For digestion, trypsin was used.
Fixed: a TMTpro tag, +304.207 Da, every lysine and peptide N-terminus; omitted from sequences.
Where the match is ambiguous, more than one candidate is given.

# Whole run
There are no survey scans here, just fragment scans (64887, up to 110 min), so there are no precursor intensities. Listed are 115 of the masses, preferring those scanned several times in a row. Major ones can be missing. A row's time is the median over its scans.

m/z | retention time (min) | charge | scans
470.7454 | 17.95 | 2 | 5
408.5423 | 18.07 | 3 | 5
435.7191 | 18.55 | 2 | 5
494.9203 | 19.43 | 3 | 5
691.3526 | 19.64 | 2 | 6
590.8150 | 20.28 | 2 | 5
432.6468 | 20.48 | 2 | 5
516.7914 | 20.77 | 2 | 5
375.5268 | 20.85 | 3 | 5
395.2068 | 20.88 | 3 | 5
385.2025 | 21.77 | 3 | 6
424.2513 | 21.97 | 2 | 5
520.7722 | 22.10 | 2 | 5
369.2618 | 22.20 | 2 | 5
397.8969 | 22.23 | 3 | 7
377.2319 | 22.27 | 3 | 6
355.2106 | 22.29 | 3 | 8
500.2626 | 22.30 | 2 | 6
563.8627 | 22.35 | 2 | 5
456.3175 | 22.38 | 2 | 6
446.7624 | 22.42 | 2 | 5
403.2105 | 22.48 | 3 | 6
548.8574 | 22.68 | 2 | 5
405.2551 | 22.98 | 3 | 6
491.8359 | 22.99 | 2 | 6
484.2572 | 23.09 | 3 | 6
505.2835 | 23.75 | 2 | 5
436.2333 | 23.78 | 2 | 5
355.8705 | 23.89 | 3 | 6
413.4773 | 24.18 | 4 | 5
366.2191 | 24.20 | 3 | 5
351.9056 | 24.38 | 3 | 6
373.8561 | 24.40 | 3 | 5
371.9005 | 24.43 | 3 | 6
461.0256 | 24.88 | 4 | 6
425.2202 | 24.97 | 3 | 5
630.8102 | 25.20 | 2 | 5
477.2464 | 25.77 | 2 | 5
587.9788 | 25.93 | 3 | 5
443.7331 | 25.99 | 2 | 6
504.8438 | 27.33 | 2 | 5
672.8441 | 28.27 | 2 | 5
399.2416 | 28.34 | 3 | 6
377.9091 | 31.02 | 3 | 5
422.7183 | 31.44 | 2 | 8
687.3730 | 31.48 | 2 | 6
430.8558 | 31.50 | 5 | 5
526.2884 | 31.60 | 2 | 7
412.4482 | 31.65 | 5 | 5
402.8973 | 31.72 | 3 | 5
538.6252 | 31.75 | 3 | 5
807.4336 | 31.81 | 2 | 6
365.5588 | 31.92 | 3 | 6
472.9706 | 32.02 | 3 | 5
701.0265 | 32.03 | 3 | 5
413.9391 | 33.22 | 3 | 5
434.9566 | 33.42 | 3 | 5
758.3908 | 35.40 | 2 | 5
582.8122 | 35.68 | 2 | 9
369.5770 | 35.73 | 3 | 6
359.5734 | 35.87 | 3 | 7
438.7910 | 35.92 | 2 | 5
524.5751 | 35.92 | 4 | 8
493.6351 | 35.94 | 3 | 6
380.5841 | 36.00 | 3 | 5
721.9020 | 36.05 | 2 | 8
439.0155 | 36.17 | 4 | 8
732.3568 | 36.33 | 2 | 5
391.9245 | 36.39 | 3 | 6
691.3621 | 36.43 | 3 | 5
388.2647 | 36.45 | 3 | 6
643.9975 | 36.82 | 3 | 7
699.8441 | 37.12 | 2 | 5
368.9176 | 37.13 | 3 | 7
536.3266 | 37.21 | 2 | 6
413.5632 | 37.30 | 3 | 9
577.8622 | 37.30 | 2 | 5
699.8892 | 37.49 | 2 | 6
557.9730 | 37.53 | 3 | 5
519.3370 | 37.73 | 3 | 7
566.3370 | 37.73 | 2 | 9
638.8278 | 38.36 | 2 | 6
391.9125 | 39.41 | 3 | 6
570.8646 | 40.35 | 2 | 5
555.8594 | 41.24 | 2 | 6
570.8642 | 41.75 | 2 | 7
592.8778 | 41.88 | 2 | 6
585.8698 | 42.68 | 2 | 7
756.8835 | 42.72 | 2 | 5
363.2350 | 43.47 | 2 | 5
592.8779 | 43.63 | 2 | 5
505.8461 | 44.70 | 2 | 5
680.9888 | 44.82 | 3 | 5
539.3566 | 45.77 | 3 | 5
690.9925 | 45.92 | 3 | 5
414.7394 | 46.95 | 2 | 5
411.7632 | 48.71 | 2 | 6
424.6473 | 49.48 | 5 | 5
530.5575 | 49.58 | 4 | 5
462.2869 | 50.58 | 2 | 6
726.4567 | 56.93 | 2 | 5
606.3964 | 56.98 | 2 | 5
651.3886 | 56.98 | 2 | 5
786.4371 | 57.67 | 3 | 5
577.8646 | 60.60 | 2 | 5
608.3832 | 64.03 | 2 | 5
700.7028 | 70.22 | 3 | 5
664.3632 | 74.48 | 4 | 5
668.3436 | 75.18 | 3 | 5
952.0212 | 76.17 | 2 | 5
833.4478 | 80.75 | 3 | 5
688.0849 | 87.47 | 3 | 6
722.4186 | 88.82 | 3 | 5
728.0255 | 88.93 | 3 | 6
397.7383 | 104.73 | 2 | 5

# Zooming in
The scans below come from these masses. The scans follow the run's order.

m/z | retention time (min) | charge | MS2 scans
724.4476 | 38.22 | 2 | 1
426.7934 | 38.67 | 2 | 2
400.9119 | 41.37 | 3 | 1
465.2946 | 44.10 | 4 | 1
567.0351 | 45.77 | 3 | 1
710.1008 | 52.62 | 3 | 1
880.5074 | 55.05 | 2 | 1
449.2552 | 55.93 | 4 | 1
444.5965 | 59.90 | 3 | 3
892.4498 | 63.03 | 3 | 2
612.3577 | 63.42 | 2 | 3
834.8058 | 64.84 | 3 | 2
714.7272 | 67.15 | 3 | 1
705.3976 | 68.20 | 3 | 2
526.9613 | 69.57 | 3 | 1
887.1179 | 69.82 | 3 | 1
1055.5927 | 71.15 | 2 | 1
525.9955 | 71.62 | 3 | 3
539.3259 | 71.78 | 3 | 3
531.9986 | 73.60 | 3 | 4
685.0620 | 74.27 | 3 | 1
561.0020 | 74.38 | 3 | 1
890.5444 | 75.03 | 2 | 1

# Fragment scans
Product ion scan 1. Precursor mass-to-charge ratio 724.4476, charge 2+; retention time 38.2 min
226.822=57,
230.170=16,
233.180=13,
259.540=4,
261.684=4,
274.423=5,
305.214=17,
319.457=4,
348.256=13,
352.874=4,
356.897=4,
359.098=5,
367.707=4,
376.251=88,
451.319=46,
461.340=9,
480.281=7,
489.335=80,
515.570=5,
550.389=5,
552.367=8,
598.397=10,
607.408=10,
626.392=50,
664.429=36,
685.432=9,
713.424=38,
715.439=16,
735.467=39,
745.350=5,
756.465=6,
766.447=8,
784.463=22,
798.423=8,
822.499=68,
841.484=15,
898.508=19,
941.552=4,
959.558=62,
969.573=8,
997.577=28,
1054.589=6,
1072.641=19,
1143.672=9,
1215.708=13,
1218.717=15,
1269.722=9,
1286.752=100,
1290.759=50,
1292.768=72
Proposed peptide: AIHSAGGVK
Reliability: 99%
Fragment matches: y1 at 451.319, y2 at 550.389, y3 at 607.408, y4 at 664.429, y5 at 735.467, y6 at 822.499, y7 at 959.558, y7²⁺ at 480.281, y8 at 1072.641, b1 at 376.251, b2 at 489.335, b3 at 626.392, b4 at 713.424, b5 at 784.463, b6 at 841.484, b7 at 898.508, b8 at 997.577, y7-H2O at 941.552, b5-H2O at 766.447, a1 at 348.256, a2 at 461.340, a3 at 598.397, a4 at 685.432, a5 at 756.465, a8 at 969.573, precursor-H2O²⁺ at 715.439, intact tag at 305.214

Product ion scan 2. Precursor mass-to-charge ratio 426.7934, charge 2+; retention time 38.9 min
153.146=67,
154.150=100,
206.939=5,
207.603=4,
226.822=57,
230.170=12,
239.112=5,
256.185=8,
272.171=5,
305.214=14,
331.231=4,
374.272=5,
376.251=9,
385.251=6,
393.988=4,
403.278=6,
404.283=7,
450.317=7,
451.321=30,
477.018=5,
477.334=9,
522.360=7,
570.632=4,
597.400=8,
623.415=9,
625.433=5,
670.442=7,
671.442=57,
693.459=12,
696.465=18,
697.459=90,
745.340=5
Proposed peptide: no peptide assigned

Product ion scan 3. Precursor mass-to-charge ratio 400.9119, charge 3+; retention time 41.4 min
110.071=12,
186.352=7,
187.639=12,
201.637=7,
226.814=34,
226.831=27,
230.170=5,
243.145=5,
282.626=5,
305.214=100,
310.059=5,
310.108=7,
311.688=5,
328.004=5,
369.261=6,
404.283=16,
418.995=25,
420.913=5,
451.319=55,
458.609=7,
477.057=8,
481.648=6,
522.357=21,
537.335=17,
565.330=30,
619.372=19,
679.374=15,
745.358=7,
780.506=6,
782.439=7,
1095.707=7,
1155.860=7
Proposed peptide: unassigned

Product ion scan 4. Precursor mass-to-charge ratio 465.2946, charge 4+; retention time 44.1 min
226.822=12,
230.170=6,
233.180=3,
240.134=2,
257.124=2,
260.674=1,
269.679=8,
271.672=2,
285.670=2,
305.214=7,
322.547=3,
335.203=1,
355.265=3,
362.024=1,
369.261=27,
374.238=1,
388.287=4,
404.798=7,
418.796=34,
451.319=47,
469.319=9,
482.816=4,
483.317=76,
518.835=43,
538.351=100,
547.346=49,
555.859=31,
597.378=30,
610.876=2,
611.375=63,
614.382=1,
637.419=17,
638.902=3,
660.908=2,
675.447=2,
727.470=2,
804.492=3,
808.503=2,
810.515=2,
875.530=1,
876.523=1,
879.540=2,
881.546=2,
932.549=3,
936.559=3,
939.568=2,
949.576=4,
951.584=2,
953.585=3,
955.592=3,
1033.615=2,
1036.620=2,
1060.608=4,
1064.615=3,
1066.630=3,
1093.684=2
Proposed peptide: KVEAGQVSK
Reliability: 99%
Fragment matches: y1 at 451.319, y2 at 538.351, y2²⁺ at 269.679, y3 at 637.419, b1²⁺ at 369.261, b2²⁺ at 418.796, b3²⁺ at 483.317, b4²⁺ at 518.835, b5 at 1093.684, b5²⁺ at 547.346, b6²⁺ at 611.375, b7²⁺ at 660.908, y2-H2O²⁺ at 260.674, y4-H2O²⁺ at 374.238, y5-H2O at 804.492, y6-H2O at 875.530, int AGQ at 257.124, intact tag at 305.214

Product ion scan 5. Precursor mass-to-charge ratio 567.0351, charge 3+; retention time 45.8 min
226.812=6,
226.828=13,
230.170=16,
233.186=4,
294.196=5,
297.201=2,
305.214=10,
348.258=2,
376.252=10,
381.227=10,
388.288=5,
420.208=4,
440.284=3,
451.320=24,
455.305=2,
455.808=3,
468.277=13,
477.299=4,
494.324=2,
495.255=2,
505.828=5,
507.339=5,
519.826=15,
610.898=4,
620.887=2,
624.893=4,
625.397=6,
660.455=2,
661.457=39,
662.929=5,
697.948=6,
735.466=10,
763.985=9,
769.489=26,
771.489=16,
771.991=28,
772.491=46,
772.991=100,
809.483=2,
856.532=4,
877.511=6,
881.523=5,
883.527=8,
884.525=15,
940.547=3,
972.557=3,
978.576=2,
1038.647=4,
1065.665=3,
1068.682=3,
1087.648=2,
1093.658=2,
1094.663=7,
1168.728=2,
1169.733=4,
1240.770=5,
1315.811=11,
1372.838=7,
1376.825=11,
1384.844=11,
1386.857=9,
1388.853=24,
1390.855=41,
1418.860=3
Proposed peptide: ATKEPIK
Reliability: 90%
Fragment matches: y1 at 451.320, y3 at 661.457, b1 at 376.252, b2 at 477.299, b3²⁺ at 455.305, b4 at 1038.647, b4²⁺ at 519.826, b6²⁺ at 624.893, y4-H2O at 772.491, a1 at 348.258, intact tag at 305.214, b3²⁺ M+1 at 455.808, b6²⁺ M+1 at 625.397

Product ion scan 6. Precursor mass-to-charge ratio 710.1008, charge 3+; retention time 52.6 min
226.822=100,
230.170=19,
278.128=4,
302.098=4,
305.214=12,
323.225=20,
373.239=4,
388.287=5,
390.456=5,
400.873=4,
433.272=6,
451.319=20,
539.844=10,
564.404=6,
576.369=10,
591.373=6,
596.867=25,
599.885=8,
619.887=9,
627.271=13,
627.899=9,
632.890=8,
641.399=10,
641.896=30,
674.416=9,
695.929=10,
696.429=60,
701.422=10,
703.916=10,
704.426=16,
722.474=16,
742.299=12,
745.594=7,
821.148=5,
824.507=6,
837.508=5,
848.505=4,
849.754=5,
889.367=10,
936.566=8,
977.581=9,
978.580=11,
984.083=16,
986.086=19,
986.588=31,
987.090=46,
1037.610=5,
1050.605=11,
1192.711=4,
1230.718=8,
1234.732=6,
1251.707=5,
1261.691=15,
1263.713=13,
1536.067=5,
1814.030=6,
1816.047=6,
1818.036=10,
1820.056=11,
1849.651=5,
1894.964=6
Proposed peptide: QNKVNVDGTLK
Reliability: 99%
Fragment matches: y1 at 451.319, y2 at 564.404, y4 at 722.474, y5 at 837.508, y6 at 936.566, y7 at 1050.605, y10²⁺ at 848.505, b1 at 433.272, b4²⁺ at 539.844, b5 at 1192.711, b5²⁺ at 596.867, b7²⁺ at 703.916, precursor-NH3³⁺ at 704.426, intact tag at 305.214

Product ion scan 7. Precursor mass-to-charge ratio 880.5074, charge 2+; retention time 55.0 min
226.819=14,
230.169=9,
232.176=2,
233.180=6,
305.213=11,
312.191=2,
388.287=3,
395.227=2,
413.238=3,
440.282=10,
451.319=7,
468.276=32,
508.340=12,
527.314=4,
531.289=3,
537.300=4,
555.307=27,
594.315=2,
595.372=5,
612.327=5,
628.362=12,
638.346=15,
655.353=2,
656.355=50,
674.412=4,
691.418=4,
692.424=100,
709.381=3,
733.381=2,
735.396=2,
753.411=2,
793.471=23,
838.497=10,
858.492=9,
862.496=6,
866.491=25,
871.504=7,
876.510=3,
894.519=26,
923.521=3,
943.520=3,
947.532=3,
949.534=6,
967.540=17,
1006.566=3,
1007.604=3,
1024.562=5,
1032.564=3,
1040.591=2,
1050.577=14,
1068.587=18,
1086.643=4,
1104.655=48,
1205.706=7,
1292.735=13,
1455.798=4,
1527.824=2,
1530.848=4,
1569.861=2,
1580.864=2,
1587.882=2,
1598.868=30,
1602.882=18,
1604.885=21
Proposed peptide: YSTPITTPSGK
Reliability: 99%
Fragment matches: y1 at 451.319, y2 at 508.340, y3 at 595.372, y4 at 692.424, y5 at 793.471, y6 at 894.519, y7 at 1007.604, y8 at 1104.655, y9 at 1205.706, y10 at 1292.735, b1 at 468.276, b2 at 555.307, b3 at 656.355, b4 at 753.411, b5 at 866.491, b6 at 967.540, b7 at 1068.587, y4-H2O at 674.412, y6-H2O at 876.510, y8-H2O at 1086.643, b2-H2O at 537.300, b3-H2O at 638.346, b4-H2O at 735.396, b6-H2O at 949.534, b7-H2O at 1050.577, a1 at 440.282, a2 at 527.314, a3 at 628.362, a5 at 838.497, a7 at 1040.591, precursor-H2O²⁺ at 871.504, int TPI at 312.191, int TPIT at 413.238, intact tag at 305.213

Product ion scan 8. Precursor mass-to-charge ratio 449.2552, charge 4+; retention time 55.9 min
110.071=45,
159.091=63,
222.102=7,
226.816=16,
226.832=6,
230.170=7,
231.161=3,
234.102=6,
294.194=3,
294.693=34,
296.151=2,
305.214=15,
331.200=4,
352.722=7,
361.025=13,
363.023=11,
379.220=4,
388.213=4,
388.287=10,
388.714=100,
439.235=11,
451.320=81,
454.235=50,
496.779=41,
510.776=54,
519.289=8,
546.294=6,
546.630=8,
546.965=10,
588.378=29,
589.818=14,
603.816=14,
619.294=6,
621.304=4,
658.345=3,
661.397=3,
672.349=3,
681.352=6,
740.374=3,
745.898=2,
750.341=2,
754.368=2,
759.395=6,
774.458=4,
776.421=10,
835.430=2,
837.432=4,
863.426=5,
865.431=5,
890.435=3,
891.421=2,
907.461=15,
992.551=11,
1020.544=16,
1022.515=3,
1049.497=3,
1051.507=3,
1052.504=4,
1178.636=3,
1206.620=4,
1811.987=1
Proposed peptide: RAEN(deam)MLWHK
Reliability: 99%
Fragment matches: y1 at 451.320, y2 at 588.378, y2²⁺ at 294.693, y3 at 774.458, b1²⁺ at 231.161, b3 at 661.397, b3²⁺ at 331.200, b4 at 776.421, b4²⁺ at 388.714, b5 at 907.461, b5²⁺ at 454.235, b6 at 1020.544, b6²⁺ at 510.776, b7 at 1206.620, b7²⁺ at 603.816, b8²⁺ at 672.349, y3-NH3²⁺ at 379.220, y8-H2O²⁺ at 658.345, b4-NH3 at 759.395, b5-NH3 at 890.435, a6 at 992.551, a7 at 1178.636, Imm-H at 110.071, Imm-W at 159.091, intact tag at 305.214

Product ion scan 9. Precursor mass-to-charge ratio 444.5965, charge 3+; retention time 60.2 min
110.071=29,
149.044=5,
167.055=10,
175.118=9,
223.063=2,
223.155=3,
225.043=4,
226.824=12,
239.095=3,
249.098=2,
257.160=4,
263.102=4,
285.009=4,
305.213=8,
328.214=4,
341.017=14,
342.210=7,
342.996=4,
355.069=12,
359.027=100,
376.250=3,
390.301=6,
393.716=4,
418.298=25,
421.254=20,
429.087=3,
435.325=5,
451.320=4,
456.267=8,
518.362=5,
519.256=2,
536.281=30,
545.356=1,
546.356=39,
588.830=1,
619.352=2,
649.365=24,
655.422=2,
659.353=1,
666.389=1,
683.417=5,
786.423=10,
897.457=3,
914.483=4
Proposed peptide: LQHIDFVR
Reliability: 99%
Fragment matches: y1 at 175.118, y3 at 421.254, y4 at 536.281, y5 at 649.365, y6 at 786.423, y6²⁺ at 393.716, y7 at 914.483, b1 at 418.298, b2 at 546.356, b3 at 683.417, b3²⁺ at 342.210, b5²⁺ at 456.267, y2-NH3 at 257.160, y4-NH3 at 519.256, y7-NH3 at 897.457, b3-NH3 at 666.389, a1 at 390.301, a2 at 518.362, a3 at 655.422, int DF at 263.102, Imm-H at 110.071, intact tag at 305.213

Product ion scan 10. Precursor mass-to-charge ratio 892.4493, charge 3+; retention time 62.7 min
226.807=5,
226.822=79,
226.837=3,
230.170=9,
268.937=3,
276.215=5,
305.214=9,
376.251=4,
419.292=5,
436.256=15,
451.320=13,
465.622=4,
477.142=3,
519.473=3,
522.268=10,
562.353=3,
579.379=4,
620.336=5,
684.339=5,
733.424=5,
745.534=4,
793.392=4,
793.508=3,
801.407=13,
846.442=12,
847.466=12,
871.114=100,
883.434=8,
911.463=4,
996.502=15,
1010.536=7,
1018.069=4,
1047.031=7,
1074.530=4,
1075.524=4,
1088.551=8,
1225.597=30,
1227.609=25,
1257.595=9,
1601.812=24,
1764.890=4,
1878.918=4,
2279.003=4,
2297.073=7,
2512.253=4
Proposed peptide: MM(ox)TLNYPEEKYEYSPR
Reliability: 85%
Competing matches: anything else, 15%
Fragment matches: y4 at 522.268, y10 at 1601.812, y10²⁺ at 801.407, y11 at 1764.890, y12 at 1878.918, y13²⁺ at 996.502, y14²⁺ at 1047.031, b1 at 436.256, b3 at 684.339, b5 at 911.463, b6 at 1074.530, b3-CH4SO at 620.336, b4-CH4SO at 733.424, b5-CH4SO at 847.466, b6-CH4SO at 1010.536, precursor-CH4SO³⁺ at 871.114, intact tag at 305.214, b6 M+1 at 1075.524

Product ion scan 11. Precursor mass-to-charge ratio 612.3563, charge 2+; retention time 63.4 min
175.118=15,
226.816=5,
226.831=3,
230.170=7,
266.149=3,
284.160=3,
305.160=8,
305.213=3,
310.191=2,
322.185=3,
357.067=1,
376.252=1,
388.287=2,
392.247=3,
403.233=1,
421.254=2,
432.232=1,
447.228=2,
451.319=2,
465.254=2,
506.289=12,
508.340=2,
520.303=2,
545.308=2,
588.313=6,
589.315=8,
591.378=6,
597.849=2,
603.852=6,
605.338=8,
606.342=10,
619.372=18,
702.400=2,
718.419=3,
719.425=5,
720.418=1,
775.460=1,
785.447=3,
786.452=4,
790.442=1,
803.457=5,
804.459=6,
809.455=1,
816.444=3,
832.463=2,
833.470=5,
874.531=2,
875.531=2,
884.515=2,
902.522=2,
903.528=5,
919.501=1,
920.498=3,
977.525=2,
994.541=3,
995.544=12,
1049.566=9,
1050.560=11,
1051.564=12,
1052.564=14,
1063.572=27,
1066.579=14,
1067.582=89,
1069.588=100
Proposed peptide: SNLPSVFR
Reliability: 99%
Fragment matches: y1 at 175.118, y2 at 322.185, y3 at 421.254, y5 at 605.338, y6 at 718.419, y7 at 832.463, b1 at 392.247, b2 at 506.289, b3 at 619.372, b5 at 803.457, b6 at 902.522, y2-NH3 at 305.160, y5-NH3 at 588.313, b5-H2O at 785.447, b6-H2O at 884.515, a3 at 591.378, a5 at 775.460, a6 at 874.531, int PSV-H2O at 266.149, int PSV at 284.160, intact tag at 305.213

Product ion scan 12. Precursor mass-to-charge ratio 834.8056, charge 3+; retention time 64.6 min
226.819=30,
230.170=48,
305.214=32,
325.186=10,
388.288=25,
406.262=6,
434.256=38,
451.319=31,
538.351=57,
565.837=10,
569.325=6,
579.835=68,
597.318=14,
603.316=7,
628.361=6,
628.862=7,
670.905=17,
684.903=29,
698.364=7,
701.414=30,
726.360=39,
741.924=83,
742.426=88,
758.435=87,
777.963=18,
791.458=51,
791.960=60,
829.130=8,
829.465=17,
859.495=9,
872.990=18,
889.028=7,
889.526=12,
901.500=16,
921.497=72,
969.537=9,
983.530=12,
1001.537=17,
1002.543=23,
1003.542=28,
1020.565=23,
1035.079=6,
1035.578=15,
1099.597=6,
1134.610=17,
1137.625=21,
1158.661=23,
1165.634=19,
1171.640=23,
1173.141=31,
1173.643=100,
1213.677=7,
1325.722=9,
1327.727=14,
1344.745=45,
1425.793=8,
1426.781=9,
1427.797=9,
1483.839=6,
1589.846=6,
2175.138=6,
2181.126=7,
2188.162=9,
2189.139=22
Proposed peptide: EYEKPLNVYGYSK
Reliability: 99%
Fragment matches: y1 at 451.319, y2 at 538.351, y3 at 701.414, y4 at 758.435, y5 at 921.497, y6 at 1020.565, y7 at 1134.610, y9 at 1344.745, y10²⁺ at 889.028, y12²⁺ at 1035.079, b1 at 434.256, b2 at 597.318, b3 at 726.360, b4 at 1158.661, b4²⁺ at 579.835, b5²⁺ at 628.361, b6²⁺ at 684.903, b7²⁺ at 741.924, b8²⁺ at 791.458, b9²⁺ at 872.990, b10²⁺ at 901.500, y6-NH3 at 1003.542, y9-NH3 at 1327.727, a1 at 406.262, a2 at 569.325, a3 at 698.364, precursor-NH3³⁺ at 829.130, int PLN at 325.186, intact tag at 305.214, b5²⁺ M+1 at 628.862, b7²⁺ M+1 at 742.426, b8²⁺ M+1 at 791.960, precursor-NH3³⁺ M+1 at 829.465, y10²⁺ M+1 at 889.526

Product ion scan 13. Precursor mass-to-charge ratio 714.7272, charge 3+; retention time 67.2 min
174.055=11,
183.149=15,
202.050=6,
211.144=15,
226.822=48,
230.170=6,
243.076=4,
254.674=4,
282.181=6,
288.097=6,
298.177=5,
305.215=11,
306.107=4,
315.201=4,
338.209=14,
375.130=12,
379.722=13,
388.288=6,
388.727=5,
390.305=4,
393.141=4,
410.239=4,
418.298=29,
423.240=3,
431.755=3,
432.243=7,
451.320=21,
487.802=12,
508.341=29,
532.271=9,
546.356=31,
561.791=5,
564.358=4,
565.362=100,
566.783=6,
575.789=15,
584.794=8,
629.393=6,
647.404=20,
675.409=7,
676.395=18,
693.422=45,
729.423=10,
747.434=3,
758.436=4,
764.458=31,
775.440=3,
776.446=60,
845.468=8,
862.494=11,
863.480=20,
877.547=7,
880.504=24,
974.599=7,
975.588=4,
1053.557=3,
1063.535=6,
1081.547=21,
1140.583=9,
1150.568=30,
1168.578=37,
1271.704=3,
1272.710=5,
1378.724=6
Proposed peptide: IQTESW(diox)SPLAQGGK
Reliability: 90%
Fragment matches: y1 at 451.320, y2 at 508.341, y2²⁺ at 254.674, y3 at 565.362, y4 at 693.422, y5 at 764.458, y6 at 877.547, y7 at 974.599, y7²⁺ at 487.802, b1 at 418.298, b2 at 546.356, b3 at 647.404, b4 at 776.446, b5 at 863.480, b6 at 1081.547, b7 at 1168.578, b9 at 1378.724, y4-H2O at 675.409, y4-NH3 at 676.395, y5-NH3 at 747.434, b3-H2O at 629.393, b4-H2O at 758.436, b5-H2O at 845.468, b6-H2O at 1063.535, b7-H2O at 1150.568, a1 at 390.305, a6 at 1053.557, a7 at 1140.583, int PL-CO at 183.149, int PL at 211.144, int PLA at 282.181, int SW(diox)-H2O at 288.097, int SPL at 298.177, int SW(diox) at 306.107, int SW(diox)S-H2O at 375.130, int SW(diox)S at 393.141, int PLAQ at 410.239, intact tag at 305.215

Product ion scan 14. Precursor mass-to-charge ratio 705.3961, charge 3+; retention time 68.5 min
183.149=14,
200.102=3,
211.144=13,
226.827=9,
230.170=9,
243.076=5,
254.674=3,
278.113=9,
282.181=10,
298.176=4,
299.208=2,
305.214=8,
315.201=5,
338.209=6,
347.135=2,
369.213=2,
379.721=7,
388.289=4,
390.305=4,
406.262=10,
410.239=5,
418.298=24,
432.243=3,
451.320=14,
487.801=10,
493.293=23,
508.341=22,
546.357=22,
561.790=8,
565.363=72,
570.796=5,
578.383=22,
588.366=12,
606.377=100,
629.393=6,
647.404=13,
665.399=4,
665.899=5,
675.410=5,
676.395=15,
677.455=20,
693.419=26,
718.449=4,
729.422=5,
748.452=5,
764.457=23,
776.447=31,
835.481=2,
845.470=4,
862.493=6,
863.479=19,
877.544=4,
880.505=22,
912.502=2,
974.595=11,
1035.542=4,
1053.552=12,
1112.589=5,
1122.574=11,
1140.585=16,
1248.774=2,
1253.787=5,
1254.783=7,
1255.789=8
Compared with scan 13, this peptide measures about 27.99 Da lighter. Shared peaks include that scan's y2, y2²⁺, y3, y4, y5, y6, y7 and y7²⁺. Shifted by that mass: that scan's b6 to 1053.552, b7 to 1140.585.
Proposed peptide: IQTESW(kyn)SPLAQGGK
Reliability: 90%
Fragment matches: y1 at 451.320, y2 at 508.341, y2²⁺ at 254.674, y3 at 565.363, y4 at 693.419, y5 at 764.457, y6 at 877.544, y7 at 974.595, y7²⁺ at 487.801, b1 at 418.298, b2 at 546.357, b3 at 647.404, b4 at 776.447, b5 at 863.479, b6 at 1053.552, b7 at 1140.585, y4-H2O at 675.410, y4-NH3 at 676.395, b3-H2O at 629.393, b5-H2O at 845.470, b6-H2O at 1035.542, b7-H2O at 1122.574, a1 at 390.305, a4 at 748.452, a5 at 835.481, a7 at 1112.589, int PL-CO at 183.149, int AQ at 200.102, int PL at 211.144, int SW(kyn) at 278.113, int PLA at 282.181, int SPL at 298.176, int SPLA at 369.213, int PLAQ at 410.239, intact tag at 305.214

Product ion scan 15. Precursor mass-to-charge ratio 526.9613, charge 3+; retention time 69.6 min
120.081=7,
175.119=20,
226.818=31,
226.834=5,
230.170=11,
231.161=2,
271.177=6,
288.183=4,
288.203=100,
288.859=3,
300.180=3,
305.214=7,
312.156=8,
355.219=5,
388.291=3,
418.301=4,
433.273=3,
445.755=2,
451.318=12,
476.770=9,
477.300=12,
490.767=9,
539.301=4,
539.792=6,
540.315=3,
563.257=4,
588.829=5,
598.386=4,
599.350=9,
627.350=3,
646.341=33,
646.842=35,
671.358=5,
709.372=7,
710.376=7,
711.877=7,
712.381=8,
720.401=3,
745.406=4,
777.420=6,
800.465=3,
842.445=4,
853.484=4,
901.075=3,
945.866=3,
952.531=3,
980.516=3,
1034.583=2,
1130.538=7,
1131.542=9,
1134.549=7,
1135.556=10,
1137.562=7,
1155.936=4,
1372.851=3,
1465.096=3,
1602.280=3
Proposed peptide: RFEGWPVDIR
Reliability: 99%
Fragment matches: y1 at 175.119, y2 at 288.203, y5 at 599.350, y5²⁺ at 300.180, y7 at 842.445, b1²⁺ at 231.161, b5 at 980.516, b5²⁺ at 490.767, b6²⁺ at 539.301, b7²⁺ at 588.829, b8²⁺ at 646.341, y2-NH3 at 271.177, b3-NH3 at 720.401, b4-NH3 at 777.420, a5 at 952.531, int PVD at 312.156, Imm-F at 120.081, intact tag at 305.214, b8²⁺ M+1 at 646.842

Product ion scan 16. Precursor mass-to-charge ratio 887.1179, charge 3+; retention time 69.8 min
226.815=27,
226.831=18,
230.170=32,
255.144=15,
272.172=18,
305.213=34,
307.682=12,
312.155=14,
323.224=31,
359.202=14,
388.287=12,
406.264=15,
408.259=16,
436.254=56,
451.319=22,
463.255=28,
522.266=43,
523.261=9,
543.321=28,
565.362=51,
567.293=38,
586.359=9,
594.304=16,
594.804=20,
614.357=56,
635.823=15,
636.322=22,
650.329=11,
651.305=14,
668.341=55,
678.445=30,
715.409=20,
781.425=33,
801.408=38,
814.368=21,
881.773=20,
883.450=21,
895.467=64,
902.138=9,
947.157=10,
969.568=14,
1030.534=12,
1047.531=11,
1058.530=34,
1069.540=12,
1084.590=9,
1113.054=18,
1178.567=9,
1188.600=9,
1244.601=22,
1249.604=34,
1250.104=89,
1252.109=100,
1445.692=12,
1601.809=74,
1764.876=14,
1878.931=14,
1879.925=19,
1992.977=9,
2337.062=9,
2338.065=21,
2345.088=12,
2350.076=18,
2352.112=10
Against scan 10, this peptide measures about 15.99 Da lighter. Recurring here: that scan's b1, y4, y10, y10²⁺, y11 and y12. Shifted by that mass: scan 10's b3 to 668.341, b5 to 895.467, b6 to 1058.530.
Proposed peptide: MMTLNYPEEKYEYSPR
Reliability: 99%
Fragment matches: y2 at 272.172, y3 at 359.202, y4 at 522.266, y5 at 651.305, y6 at 814.368, y10 at 1601.809, y10²⁺ at 801.408, y11 at 1764.876, y12 at 1878.931, b1 at 436.254, b2 at 567.293, b3 at 668.341, b4 at 781.425, b5 at 895.467, b6 at 1058.530, b12²⁺ at 1069.540, y2-NH3 at 255.144, b3-H2O at 650.329, a1 at 408.259, a6 at 1030.534, intact tag at 305.213, y12 M+1 at 1879.925

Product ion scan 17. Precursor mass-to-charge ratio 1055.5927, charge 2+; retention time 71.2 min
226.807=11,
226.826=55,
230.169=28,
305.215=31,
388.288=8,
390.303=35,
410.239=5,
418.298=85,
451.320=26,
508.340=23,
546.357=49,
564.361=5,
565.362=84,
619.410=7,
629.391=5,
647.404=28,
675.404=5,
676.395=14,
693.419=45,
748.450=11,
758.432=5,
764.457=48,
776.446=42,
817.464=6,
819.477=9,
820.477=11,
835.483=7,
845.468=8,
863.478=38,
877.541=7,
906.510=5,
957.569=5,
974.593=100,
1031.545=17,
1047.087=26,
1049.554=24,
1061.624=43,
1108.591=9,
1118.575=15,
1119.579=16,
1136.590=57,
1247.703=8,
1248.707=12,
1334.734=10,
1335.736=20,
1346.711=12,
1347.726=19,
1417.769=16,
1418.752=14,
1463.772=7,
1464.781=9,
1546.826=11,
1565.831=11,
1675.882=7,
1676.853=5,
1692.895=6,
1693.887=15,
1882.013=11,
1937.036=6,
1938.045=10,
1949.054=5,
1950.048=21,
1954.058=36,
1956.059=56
Compared with scan 14, the neutral mass is about 4.00 Da lighter. Shared peaks include scan 14's b5, y1, y2, y3, y4, y5, y6 and y7. Shifted by that mass: scan 14's b6 to 1049.554, b7 to 1136.590.
Proposed peptide: IQTESWSPLAQGGK
Reliability: 99%
Fragment matches: y1 at 451.320, y2 at 508.340, y3 at 565.362, y4 at 693.419, y5 at 764.457, y6 at 877.541, y7 at 974.593, y8 at 1061.624, y9 at 1247.703, y10 at 1334.734, y11 at 1463.772, y13 at 1692.895, b1 at 418.298, b2 at 546.357, b3 at 647.404, b4 at 776.446, b5 at 863.478, b6 at 1049.554, b7 at 1136.590, b10 at 1417.769, y4-NH3 at 676.395, y7-NH3 at 957.569, y12-H2O at 1546.826, b3-H2O at 629.391, b4-H2O at 758.432, b5-H2O at 845.468, b6-H2O at 1031.545, b7-H2O at 1118.575, a1 at 390.303, a3 at 619.410, a4 at 748.450, a5 at 835.483, a7 at 1108.591, precursor-NH3²⁺ at 1047.087, int PLAQ at 410.239, intact tag at 305.215, b7-H2O M+1 at 1119.579, y9 M+1 at 1248.707, y11 M+1 at 1464.781

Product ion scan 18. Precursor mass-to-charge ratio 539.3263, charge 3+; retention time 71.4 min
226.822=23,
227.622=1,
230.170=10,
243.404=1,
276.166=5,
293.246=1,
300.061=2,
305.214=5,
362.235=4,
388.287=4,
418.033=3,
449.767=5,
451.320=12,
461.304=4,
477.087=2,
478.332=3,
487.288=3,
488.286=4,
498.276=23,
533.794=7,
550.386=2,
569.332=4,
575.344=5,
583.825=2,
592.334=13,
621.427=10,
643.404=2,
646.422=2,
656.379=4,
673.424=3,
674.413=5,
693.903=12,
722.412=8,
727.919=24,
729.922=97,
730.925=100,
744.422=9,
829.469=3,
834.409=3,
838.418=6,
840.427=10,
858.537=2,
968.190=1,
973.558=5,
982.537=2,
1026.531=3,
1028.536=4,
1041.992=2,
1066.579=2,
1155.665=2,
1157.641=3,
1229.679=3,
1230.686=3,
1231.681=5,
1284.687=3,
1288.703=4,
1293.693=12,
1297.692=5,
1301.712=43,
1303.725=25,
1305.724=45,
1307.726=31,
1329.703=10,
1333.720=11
Proposed peptide: GVNVLADAVK and a sodium ion in place of a proton (+21.982 Da), position not fixed by the fragments
Reliability: 40%
Competing matches: anything else, 60%
Fragment matches: y1 at 451.320, y2 at 550.386, y3 at 621.427, y5 at 829.469, y8 at 1155.665, b1 at 362.235, b2 at 461.304, b3 at 575.344, b4 at 674.413, b6 at 858.537, b8 at 1066.579, y8-H2O²⁺ at 569.332, a4 at 646.422, intact tag at 305.214

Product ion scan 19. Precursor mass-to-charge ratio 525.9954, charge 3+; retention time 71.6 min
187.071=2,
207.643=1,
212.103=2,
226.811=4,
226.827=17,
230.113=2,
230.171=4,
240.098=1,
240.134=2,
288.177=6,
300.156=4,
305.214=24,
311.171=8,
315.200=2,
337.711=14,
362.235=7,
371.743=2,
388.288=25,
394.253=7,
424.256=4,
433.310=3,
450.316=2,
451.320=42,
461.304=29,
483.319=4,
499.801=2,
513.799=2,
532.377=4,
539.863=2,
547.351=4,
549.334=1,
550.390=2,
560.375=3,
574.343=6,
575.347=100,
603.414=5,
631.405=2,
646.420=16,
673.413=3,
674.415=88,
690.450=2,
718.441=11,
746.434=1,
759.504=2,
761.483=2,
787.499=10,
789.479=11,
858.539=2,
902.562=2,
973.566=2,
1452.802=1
Proposed peptide: no confident match

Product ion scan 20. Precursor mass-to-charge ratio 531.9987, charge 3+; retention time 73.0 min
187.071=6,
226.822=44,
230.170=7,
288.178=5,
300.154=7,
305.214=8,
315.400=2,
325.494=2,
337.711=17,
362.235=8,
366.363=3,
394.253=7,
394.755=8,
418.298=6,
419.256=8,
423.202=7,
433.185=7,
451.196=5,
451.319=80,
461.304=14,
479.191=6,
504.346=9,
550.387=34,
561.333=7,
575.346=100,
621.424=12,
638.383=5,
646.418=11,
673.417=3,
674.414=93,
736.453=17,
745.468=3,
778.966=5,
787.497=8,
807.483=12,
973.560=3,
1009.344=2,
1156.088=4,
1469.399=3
Proposed peptide: GVNVLADAVK
Reliability: 99%
Fragment matches: y1 at 451.319, y2 at 550.387, y3 at 621.424, y4 at 736.453, y5 at 807.483, b1 at 362.235, b2 at 461.304, b3 at 575.346, b4 at 674.414, b5 at 787.497, b7 at 973.560, a4 at 646.418, int AD at 187.071, int LAD at 300.154, intact tag at 305.214

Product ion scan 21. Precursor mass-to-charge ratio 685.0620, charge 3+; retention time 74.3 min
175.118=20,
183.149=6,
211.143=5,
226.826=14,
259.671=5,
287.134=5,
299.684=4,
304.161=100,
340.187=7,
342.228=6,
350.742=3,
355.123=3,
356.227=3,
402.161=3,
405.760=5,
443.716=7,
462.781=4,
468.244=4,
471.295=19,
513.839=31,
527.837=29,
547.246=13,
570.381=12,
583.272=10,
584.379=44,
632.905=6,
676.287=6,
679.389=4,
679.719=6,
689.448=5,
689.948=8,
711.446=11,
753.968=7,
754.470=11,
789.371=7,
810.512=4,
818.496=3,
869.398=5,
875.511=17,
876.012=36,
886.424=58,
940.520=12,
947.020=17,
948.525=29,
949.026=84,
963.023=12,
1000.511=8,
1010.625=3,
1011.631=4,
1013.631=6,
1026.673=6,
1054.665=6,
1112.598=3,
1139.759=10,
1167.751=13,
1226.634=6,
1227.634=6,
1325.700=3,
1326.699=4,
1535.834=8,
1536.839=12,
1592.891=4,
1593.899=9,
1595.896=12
Proposed peptide: GRPIVNLLPLEQDER
Reliability: 99%
Fragment matches: y1 at 175.118, y2 at 304.161, y4 at 547.246, y5 at 676.287, y6 at 789.371, y7 at 886.424, y7²⁺ at 443.716, y9 at 1112.598, y10 at 1226.634, y11 at 1325.700, y13 at 1535.834, b2²⁺ at 259.671, b6²⁺ at 471.295, b7 at 1054.665, b7²⁺ at 527.837, b8 at 1167.751, b8²⁺ at 584.379, b9²⁺ at 632.905, b10²⁺ at 689.448, b11²⁺ at 753.968, b13²⁺ at 875.511, y2-NH3 at 287.134, y3-NH3 at 402.161, y7-NH3 at 869.398, b3-NH3²⁺ at 299.684, b4-NH3 at 711.446, b4-NH3²⁺ at 356.227, b5-NH3 at 810.512, b5-NH3²⁺ at 405.760, b6-NH3²⁺ at 462.781, a7 at 1026.673, a8 at 1139.759, precursor-NH3³⁺ at 679.389, int PI-CO at 183.149, int PI at 211.143, int PLE at 340.187, int PLEQ at 468.244, int PLEQD at 583.272, precursor-NH3³⁺ M+1 at 679.719, b11²⁺ M+1 at 754.470, b13²⁺ M+1 at 876.012, y10 M+1 at 1227.634, y11 M+1 at 1326.699, y13 M+1 at 1536.839

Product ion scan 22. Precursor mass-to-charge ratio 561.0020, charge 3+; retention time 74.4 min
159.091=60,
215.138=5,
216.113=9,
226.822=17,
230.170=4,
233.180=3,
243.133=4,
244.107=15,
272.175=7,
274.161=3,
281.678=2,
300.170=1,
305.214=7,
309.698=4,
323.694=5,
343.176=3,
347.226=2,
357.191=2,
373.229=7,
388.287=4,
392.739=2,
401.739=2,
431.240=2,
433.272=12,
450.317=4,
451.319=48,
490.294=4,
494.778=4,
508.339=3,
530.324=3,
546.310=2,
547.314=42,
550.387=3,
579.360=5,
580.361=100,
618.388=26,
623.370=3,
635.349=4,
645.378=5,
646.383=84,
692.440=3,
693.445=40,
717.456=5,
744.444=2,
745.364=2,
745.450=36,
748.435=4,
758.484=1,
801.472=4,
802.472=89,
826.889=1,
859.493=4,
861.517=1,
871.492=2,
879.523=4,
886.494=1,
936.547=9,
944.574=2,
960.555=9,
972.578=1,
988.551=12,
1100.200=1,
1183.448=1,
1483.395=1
Proposed peptide: QGGVVGWIEK
Reliability: 99%
Fragment matches: y1 at 451.319, y2 at 580.361, y3 at 693.445, y3²⁺ at 347.226, y4 at 879.523, y5 at 936.547, b1 at 433.272, b2 at 490.294, b3 at 547.314, b4 at 646.383, b5 at 745.450, b6 at 802.472, b7 at 988.551, y2-H2O²⁺ at 281.678, y4-H2O at 861.517, a4 at 618.388, a5 at 717.456, a7 at 960.555, int IE-CO at 215.138, int GW-CO at 216.113, int IE at 243.133, int GW at 244.107, int WI-CO at 272.175, int WI at 300.170, int VGW at 343.176, int GWI at 357.191, Imm-W at 159.091, intact tag at 305.214

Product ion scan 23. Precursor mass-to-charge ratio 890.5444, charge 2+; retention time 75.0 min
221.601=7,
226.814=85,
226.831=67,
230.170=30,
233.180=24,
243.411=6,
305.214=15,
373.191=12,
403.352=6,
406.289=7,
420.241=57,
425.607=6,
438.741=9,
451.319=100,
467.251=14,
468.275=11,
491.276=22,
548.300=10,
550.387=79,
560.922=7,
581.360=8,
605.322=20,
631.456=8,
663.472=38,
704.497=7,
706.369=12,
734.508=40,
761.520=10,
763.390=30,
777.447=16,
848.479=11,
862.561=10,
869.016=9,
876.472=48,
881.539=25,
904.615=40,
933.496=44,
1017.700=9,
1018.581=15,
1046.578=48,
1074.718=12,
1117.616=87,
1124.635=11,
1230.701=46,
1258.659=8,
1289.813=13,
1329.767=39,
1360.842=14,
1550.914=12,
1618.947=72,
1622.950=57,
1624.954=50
Proposed peptide: DAGGTGLGLAIVK
Reliability: 99%
Fragment matches: y1 at 451.319, y2 at 550.387, y3 at 663.472, y4 at 734.508, y6 at 904.615, y7 at 1017.700, y8 at 1074.718, y11 at 1289.813, y12 at 1360.842, b1 at 420.241, b2 at 491.276, b3 at 548.300, b4 at 605.322, b5 at 706.369, b6 at 763.390, b7 at 876.472, b8 at 933.496, b9 at 1046.578, b10 at 1117.616, b11 at 1230.701, b12 at 1329.767, a7 at 848.479, a9 at 1018.581, precursor-H2O²⁺ at 881.539, intact tag at 305.214

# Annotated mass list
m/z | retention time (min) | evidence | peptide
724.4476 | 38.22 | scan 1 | AIHSAGGVK
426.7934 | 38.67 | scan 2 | unlabelled
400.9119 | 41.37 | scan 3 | unlabelled
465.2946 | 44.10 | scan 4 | KVEAGQVSK
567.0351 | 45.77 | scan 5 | ATKEPIK
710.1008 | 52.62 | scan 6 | QNKVNVDGTLK
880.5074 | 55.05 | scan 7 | YSTPITTPSGK
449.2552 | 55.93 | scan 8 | RAEN(deam)MLWHK
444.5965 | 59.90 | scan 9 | LQHIDFVR
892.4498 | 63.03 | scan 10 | MM(ox)TLNYPEEKYEYSPR
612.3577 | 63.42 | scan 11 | SNLPSVFR
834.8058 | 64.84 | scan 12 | EYEKPLNVYGYSK
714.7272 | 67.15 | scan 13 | IQTESW(diox)SPLAQGGK
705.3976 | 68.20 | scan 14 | IQTESW(kyn)SPLAQGGK
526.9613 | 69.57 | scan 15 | RFEGWPVDIR
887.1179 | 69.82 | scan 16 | MMTLNYPEEKYEYSPR
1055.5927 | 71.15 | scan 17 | IQTESWSPLAQGGK
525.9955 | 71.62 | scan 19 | unlabelled
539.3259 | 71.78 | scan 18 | GVNVLADAVK, carrying a sodium ion in place of a proton (+21.982 Da) at an undetermined site (only a guess)
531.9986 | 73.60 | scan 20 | GVNVLADAVK
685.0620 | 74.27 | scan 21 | GRPIVNLLPLEQDER
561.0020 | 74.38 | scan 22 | QGGVVGWIEK
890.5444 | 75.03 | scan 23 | DAGGTGLGLAIVK